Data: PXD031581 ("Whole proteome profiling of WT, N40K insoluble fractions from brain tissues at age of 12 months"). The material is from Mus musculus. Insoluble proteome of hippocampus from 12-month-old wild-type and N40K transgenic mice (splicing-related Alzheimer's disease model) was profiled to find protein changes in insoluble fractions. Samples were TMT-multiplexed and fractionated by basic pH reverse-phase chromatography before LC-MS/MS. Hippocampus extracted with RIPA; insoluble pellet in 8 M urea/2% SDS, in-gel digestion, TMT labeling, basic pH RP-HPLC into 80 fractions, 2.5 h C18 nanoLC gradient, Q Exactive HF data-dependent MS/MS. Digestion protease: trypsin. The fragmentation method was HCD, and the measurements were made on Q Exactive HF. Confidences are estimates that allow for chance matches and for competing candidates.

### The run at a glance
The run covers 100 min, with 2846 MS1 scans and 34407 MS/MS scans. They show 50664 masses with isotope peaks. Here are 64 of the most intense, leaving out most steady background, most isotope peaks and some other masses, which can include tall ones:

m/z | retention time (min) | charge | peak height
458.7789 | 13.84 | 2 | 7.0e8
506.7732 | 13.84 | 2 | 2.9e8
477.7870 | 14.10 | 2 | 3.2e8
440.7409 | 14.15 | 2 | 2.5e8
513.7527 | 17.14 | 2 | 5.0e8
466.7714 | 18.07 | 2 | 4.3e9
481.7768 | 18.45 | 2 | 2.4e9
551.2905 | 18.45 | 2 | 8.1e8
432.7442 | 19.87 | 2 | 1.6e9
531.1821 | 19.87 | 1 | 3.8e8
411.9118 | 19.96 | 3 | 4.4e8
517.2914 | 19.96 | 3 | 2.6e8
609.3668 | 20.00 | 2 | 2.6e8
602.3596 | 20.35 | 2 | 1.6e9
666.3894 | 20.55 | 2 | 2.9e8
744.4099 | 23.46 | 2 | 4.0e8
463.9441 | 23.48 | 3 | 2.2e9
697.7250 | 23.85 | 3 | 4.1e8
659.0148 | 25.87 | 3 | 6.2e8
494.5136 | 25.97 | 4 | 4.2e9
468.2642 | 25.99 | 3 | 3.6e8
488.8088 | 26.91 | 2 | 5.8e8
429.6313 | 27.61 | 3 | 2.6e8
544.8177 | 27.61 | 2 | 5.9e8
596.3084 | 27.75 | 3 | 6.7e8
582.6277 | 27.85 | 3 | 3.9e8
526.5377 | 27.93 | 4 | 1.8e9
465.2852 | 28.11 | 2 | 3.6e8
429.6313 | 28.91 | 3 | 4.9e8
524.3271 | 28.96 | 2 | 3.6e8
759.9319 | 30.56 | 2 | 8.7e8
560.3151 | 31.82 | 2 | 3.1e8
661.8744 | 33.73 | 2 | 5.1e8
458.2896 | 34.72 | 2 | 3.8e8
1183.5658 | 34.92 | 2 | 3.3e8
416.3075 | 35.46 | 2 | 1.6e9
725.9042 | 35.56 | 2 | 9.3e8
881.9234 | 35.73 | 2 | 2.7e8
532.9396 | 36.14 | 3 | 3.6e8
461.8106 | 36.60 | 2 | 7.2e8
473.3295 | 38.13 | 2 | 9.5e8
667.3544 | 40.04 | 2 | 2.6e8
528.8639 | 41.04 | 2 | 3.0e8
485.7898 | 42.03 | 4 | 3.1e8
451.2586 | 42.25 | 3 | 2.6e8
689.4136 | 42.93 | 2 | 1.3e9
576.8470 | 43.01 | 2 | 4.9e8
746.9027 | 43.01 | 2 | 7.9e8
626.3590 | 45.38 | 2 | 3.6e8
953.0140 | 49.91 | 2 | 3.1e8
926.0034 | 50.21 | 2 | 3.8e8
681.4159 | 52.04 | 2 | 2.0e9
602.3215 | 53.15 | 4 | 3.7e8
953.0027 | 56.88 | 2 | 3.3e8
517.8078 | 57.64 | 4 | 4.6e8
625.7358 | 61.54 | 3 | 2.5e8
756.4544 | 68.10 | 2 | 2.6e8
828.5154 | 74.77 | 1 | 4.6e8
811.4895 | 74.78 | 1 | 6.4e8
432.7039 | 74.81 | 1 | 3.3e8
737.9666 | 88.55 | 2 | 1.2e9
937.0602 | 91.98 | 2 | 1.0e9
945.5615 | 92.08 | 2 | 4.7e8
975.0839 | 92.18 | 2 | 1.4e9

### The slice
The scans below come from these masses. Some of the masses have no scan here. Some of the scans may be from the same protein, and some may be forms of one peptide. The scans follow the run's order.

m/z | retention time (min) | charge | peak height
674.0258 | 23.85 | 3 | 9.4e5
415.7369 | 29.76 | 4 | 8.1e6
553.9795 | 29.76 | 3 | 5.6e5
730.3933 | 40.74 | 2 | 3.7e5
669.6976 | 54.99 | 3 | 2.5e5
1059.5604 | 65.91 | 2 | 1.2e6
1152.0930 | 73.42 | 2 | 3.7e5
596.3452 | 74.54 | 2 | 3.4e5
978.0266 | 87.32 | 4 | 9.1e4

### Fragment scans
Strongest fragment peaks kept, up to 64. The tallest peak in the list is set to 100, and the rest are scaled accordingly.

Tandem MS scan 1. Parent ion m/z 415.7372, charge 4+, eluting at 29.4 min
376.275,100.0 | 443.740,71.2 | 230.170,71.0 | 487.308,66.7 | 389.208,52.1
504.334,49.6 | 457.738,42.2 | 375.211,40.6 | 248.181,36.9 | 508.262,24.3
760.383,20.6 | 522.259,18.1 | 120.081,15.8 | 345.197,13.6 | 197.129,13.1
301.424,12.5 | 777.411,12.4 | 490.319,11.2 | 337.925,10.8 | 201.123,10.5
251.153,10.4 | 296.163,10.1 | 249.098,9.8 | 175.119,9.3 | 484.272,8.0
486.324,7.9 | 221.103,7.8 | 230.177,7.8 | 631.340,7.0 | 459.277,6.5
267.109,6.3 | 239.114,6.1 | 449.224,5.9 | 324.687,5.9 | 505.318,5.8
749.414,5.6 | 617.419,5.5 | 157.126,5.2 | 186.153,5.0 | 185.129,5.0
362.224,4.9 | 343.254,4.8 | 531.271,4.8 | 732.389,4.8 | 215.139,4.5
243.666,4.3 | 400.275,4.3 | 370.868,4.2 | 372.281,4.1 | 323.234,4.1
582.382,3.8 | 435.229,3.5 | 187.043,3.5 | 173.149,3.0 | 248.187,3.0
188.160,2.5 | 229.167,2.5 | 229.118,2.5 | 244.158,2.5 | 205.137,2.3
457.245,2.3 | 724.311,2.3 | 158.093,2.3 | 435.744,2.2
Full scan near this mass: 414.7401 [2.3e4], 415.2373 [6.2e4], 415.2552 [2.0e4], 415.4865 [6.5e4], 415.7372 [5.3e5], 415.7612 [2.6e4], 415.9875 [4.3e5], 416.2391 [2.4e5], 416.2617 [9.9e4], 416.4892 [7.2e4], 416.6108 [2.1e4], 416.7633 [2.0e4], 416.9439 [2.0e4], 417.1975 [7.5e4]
Peak identities:
y1 +K[TMT6plex]: 376.28
y2 +Q: 504.33
y3 +L: 617.42
b1 +[TMT6plex]-D: 345.20
b2(2+) +R: 251.15
b3(2+) +F: 324.69
b4 +E: 777.41
b4(2+): 389.21
b5(2+) +H: 457.74
b6(2+) +E: 522.26
y2-18: 486.32
y2-17: 487.31
y2-17(2+): 244.16
b2-17: 484.27
b3-17: 631.34
b4-17: 760.38
b5-17(2+): 449.22
a4: 749.41
internal-EH-28: 239.11
internal-EH-18: 249.10
internal-EH: 267.11
immonium F: 120.08
intact tag: 230.17
Leading candidate: [TMT6plex]-DRFEHELQK[TMT6plex] (0.99)

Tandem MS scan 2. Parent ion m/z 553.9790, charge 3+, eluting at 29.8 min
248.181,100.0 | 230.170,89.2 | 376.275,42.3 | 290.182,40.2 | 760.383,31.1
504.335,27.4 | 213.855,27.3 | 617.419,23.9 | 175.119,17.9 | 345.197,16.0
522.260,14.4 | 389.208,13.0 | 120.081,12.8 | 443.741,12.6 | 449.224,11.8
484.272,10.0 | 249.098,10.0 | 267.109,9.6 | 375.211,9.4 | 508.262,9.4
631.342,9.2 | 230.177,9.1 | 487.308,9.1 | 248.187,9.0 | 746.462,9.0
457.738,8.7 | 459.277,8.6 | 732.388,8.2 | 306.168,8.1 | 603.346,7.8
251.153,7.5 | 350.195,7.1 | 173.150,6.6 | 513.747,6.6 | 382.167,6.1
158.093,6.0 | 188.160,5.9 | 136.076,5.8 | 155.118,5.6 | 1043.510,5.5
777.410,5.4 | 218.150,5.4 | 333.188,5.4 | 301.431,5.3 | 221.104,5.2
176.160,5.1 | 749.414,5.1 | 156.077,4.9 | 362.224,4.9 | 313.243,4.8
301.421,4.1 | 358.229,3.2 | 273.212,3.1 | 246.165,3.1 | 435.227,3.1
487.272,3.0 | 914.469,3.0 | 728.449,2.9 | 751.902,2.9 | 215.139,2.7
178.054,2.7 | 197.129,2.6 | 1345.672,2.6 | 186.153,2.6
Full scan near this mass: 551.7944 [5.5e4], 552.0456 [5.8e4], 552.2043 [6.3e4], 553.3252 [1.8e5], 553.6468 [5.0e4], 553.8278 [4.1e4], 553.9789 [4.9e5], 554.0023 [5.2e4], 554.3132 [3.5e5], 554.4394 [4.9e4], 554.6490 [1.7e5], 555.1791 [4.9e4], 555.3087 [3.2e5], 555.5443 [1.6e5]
Same neutral mass as scan 1, in a different charge state and at about the same time. The peaks in common include scan 1's b2(2+), b4, b4(2+), b5(2+), b6(2+), y1, y2 and y3.
Peak identities:
y1 +K[TMT6plex]: 376.28
y2 +Q: 504.34
y3 +L: 617.42
y4 +E: 746.46
b1 +[TMT6plex]-D: 345.20
b2(2+) +R: 251.15
b4 +FE: 777.41
b4(2+): 389.21
b5 +H: 914.47
b5(2+): 457.74
b6 +E: 1043.51
b6(2+): 522.26
y2-17: 487.31
y4-18: 728.45
b2-17: 484.27
b3-17: 631.34
b4-17: 760.38
b5-17(2+): 449.22
b6-17(2+): 513.75
a4: 749.41
immonium F: 120.08
intact tag: 230.17
Leading candidate: [TMT6plex]-DRFEHELQK[TMT6plex] (0.99)

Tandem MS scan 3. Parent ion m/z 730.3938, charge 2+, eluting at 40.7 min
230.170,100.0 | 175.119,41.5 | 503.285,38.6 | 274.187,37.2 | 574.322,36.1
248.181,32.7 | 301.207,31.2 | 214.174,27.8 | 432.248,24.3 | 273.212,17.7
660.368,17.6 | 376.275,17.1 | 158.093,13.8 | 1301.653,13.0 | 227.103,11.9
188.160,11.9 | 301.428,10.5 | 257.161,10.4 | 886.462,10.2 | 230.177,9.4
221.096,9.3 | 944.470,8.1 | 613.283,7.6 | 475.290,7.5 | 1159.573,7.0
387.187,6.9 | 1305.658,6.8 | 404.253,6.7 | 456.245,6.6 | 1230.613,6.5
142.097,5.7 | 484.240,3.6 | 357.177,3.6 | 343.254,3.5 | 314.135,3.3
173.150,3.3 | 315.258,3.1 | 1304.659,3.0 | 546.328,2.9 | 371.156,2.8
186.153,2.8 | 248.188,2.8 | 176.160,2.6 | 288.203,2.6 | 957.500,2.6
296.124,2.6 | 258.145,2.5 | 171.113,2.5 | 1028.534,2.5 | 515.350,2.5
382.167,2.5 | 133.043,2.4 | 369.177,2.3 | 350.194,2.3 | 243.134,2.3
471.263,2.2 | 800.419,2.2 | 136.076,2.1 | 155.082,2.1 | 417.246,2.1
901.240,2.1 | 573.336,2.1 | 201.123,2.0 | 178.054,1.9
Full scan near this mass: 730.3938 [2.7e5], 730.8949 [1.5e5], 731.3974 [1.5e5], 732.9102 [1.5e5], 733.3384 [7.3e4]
Peak identities:
y1 +R: 175.12
y2 +V: 274.19
y5 +GLE: 573.34
y6 +S: 660.37
y8 +PE: 886.46
y9 +A: 957.50
y10 +A: 1028.53
y11 +M: 1159.57
b1 +[TMT6plex]-A: 301.21
b2 +M: 432.25
b3 +A: 503.29
b4 +A: 574.32
b6 +PE: 800.42
b8 +SG: 944.47
y1-17: 158.09
y2-17: 257.16
a1: 273.21
a2: 404.25
a3: 475.29
a4: 546.33
internal-GL: 171.11
internal-PE: 227.10
internal-LE: 243.13
internal-SGL: 258.15
internal-PES-18: 296.12
internal-PES: 314.14
internal-AAPE: 369.18
internal-PESG: 371.16
internal-ESGL: 387.19
internal-PESGL: 484.24
internal-PESGLE: 613.28
intact tag: 230.17
Leading candidate: [TMT6plex]-AMAAPESGLEVR (0.99)

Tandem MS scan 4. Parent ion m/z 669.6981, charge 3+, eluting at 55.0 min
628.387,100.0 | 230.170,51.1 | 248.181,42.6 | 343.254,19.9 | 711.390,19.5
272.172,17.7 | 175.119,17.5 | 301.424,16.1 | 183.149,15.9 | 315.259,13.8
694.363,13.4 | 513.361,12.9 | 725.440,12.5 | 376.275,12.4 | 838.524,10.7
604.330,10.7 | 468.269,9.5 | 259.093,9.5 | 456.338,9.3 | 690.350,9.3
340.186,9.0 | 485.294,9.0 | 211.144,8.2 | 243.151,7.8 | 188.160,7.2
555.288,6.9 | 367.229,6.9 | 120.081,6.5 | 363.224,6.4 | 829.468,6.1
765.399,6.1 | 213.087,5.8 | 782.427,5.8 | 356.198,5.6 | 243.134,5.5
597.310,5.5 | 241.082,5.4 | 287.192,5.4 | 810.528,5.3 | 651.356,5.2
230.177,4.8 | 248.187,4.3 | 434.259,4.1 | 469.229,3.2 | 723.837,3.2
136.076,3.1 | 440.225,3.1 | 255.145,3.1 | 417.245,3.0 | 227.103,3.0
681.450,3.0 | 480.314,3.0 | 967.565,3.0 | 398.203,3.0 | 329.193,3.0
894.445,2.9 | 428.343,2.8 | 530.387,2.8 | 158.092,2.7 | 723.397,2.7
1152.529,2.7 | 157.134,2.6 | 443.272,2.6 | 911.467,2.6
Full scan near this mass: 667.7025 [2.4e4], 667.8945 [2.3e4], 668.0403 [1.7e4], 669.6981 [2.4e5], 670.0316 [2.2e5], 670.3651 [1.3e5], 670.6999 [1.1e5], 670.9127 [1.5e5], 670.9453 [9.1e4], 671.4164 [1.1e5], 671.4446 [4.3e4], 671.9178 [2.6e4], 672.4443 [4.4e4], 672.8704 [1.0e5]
Peak identities:
y1 +R: 175.12
y2 +P: 272.17
y4 +GR: 485.29
y4(2+): 243.15
y6 +PE: 711.39
y6(2+): 356.20
y7 +A: 782.43
y8 +E: 911.47
y12(2+): 690.35
b1 +[TMT6plex]-L: 343.25
b2 +L: 456.34
b3 +G: 513.36
b4 +D: 628.39
b5 +P: 725.44
b6 +L: 838.52
b7 +E: 967.57
y1-17: 158.09
y2-17: 255.15
y4-17: 468.27
y5-17: 597.31
y6-17: 694.36
y7-17: 765.40
y8-17: 894.45
y10-17: 1152.53
a1: 315.26
a2: 428.34
a6: 810.53
internal-PL-28: 183.15
internal-PL: 211.14
internal-DP: 213.09
internal-PE: 227.10
internal-EE-18: 241.08
internal-LE: 243.13
internal-EE: 259.09
internal-PLE: 340.19
internal-PEGR: 440.23
internal-PLEE: 469.23
intact tag: 230.17
Leading candidate: [TMT6plex]-LLGDPLEEEAPEGRPR (0.99)

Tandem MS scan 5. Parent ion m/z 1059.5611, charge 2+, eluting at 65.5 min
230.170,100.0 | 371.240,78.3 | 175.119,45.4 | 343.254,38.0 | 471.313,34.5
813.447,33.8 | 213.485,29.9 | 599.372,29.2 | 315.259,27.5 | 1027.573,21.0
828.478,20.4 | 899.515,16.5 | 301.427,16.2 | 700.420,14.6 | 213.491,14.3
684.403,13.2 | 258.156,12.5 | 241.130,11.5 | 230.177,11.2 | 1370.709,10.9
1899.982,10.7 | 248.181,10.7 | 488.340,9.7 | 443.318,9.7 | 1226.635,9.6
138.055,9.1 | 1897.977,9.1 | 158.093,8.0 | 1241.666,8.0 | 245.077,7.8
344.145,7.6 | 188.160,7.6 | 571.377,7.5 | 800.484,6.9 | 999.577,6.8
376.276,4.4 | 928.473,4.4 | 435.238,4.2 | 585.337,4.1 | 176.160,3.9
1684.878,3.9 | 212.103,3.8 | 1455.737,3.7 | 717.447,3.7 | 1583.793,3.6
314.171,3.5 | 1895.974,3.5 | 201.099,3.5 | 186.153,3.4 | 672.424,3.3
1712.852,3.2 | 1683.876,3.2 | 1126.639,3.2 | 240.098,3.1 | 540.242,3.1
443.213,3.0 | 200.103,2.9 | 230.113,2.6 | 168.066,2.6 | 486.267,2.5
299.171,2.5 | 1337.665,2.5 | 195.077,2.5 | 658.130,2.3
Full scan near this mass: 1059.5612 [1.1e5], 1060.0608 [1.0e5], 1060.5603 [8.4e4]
Peak identities:
y1 +R: 175.12
y3 +IM[Oxidation]: 435.24
b1 +[TMT6plex]-L: 343.25
b2 +Q: 471.31
b3 +Q: 599.37
b4 +T: 700.42
b5 +Q: 828.48
b6 +A: 899.52
b7 +Q: 1027.57
b8 +V: 1126.64
b9 +D: 1241.67
b10 +E: 1370.71
b13 +VVD: 1683.88
y1-17: 158.09
y2-64: 258.16
y3-64: 371.24
y4-64: 486.27
y5-64: 585.34
y6-64: 684.40
y7-64: 813.45
y8-64: 928.47
y11-64: 1226.64
y13-64: 1455.74
y14-64: 1583.79
a1: 315.26
a2: 443.32
a3: 571.38
a4: 672.42
a5: 800.48
a7: 999.58
internal-AQV: 299.17
internal-VVD: 314.17
internal-VDE: 344.15
internal-VDEV: 443.21
intact tag: 230.17
b13 isotope: 1684.88
Leading candidate: [TMT6plex]-LQQTQAQVDEVVDIM[Oxidation]R (0.99)

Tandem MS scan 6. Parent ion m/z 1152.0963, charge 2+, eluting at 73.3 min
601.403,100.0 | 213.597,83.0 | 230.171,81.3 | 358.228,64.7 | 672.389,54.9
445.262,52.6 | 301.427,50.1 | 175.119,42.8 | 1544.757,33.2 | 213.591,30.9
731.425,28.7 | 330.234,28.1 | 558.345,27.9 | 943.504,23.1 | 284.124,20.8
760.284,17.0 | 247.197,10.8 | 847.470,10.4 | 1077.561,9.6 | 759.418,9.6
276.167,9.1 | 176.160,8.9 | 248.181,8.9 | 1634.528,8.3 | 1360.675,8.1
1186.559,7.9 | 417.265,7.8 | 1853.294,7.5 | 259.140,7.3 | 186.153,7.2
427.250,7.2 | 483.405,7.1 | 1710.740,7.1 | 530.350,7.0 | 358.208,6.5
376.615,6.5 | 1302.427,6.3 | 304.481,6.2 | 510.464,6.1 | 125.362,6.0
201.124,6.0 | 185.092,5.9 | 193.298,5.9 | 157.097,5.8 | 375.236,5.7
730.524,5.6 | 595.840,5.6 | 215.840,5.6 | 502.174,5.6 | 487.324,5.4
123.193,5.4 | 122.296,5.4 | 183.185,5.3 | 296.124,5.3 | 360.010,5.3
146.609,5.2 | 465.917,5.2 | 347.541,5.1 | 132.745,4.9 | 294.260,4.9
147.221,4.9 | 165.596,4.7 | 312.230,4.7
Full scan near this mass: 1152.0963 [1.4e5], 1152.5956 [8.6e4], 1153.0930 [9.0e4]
Peak identities:
y1 +R: 175.12
y2 +T: 276.17
y3 +V: 375.24
y5 +LL: 601.40
y7 +MD: 847.47
y9 +TE: 1077.56
y12 +PGE: 1360.68
y14 +PS: 1544.76
b1 +[TMT6plex]-Q: 358.23
b2 +S: 445.26
b3 +L: 558.35
b4 +N: 672.39
b5 +S: 759.42
b7 +PS: 943.50
y2-17: 259.14
y3-17: 358.21
b2-18: 427.25
a1: 330.23
a2: 417.27
a3: 530.35
a5: 731.43
internal-SP-28: 157.10
internal-SP: 185.09
internal-SL: 201.12
internal-PGE: 284.12
intact tag: 230.17
Leading candidate: [TMT6plex]-QSLNSPSPGETEMDLLVTR (0.99)

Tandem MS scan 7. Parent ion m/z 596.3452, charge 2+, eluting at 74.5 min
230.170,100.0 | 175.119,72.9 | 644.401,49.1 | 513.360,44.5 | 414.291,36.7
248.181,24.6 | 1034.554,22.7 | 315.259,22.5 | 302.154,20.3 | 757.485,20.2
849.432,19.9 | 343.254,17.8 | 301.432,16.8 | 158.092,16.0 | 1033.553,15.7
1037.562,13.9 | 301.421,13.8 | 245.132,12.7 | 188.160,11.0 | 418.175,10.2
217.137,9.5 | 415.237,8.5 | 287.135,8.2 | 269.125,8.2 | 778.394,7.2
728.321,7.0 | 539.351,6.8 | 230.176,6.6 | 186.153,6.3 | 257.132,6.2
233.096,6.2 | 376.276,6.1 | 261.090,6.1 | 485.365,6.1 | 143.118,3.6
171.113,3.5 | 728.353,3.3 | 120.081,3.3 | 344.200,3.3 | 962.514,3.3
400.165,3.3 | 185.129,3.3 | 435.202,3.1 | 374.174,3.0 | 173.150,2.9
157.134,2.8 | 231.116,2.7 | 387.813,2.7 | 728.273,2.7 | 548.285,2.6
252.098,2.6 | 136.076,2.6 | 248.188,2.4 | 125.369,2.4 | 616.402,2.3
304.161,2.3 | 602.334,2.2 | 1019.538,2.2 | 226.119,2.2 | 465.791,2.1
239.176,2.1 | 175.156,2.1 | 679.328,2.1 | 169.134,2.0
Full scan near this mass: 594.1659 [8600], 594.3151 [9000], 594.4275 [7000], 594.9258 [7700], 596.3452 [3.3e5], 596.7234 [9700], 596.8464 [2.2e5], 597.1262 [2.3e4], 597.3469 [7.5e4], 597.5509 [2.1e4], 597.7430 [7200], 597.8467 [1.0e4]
Peak identities:
y1 +R: 175.12
y2 +E: 304.16
y3 +M: 435.20
y4 +L: 548.29
y5 +M: 679.33
y6 +V: 778.39
y7 +A: 849.43
b1 +[TMT6plex]-I: 343.25
b2 +A: 414.29
b3 +V: 513.36
b4 +M: 644.40
b5 +L: 757.49
y1-17: 158.09
y2-17: 287.14
y3-17: 418.18
a1: 315.26
a3: 485.37
a4: 616.40
internal-AV-28: 143.12
internal-AV: 171.11
internal-ML-28: 217.14
internal-VM: 231.12
internal-ME-28: 233.10
internal-ML: 245.13
internal-ME: 261.09
internal-AVM: 302.15
internal-VML: 344.20
internal-LME: 374.17
internal-AVML: 415.24
intact tag: 230.17
Leading candidate: [TMT6plex]-IAVMLMER (0.99)

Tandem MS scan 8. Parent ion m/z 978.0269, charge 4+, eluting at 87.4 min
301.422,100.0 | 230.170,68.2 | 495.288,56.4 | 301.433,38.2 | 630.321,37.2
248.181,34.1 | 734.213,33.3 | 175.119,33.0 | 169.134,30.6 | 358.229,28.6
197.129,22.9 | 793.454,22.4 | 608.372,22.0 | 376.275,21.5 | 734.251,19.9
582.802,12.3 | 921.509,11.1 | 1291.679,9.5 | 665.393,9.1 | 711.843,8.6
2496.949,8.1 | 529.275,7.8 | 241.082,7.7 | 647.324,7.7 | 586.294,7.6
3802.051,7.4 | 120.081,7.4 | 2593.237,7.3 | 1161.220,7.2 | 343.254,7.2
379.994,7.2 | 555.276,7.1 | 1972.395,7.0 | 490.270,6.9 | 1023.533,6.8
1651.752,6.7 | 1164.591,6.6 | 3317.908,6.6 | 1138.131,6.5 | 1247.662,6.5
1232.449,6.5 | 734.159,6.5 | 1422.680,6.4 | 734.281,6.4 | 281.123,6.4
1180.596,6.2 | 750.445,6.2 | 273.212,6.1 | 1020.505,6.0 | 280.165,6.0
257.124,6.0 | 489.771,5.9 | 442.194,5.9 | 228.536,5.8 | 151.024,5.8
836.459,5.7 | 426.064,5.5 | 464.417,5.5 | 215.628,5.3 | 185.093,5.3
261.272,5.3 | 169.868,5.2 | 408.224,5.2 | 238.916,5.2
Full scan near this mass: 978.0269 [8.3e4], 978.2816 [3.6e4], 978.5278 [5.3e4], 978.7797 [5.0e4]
Peak identities:
y1 +R: 175.12
y4 +PQE: 529.28
y5 +T: 630.32
b1 +[TMT6plex]-Q: 358.23
b2 +H: 495.29
b3 +L: 608.37
b4 +G: 665.39
b5 +Q: 793.45
b6 +Q: 921.51
b7(2+) +G: 489.77
b9 +AD: 1164.59
b9(2+): 582.80
b10(2+) +E: 647.32
b11 +E: 1422.68
b11(2+): 711.84
internal-QGA: 257.12
internal-DTPQ: 442.19
internal-PVTQE: 555.28
intact tag: 230.17
b7(2+) isotope: 490.27
Leading candidate: [TMT6plex]-QHLGQQGADEEVIPVTQETVVLPIPVRDTPQER picked at isotope +1 (0.85)

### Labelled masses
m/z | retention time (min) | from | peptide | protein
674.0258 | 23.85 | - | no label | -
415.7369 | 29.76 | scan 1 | [TMT6plex]-DRFEHELQK[TMT6plex] | Mtcl3
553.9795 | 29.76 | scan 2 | [TMT6plex]-DRFEHELQK[TMT6plex] | Mtcl3
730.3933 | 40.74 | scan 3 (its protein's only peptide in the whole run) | [TMT6plex]-AMAAPESGLEVR | Dvl2 (rests on one peptide)
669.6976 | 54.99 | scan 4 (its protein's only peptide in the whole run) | [TMT6plex]-LLGDPLEEEAPEGRPR | Eid2 (rests on one peptide)
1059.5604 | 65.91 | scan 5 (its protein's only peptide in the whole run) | [TMT6plex]-LQQTQAQVDEVVDIM[Oxidation]R | Vamp2 (rests on one peptide)
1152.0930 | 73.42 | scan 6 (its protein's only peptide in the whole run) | [TMT6plex]-QSLNSPSPGETEMDLLVTR | RIKEN cDNA D430041D05 gene (A0A2R8VKG2) (rests on one peptide)
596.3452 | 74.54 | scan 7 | [TMT6plex]-IAVMLMER | Dip2c
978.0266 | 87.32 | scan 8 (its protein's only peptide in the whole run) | [TMT6plex]-QHLGQQGADEEVIPVTQETVVLPIPVRDTPQER picked at isotope +1 | RIKEN cDNA D430041D05 gene (A0A2R8VKG2) (rests on one peptide)

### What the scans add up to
- Scans 6 and 8: 2 peptides of RIKEN cDNA D430041D05 gene (D430041D05Rik, A0A2R8VKG2). These scans cover residues 1486-1518 and 1725-1743 of its 2099 residues.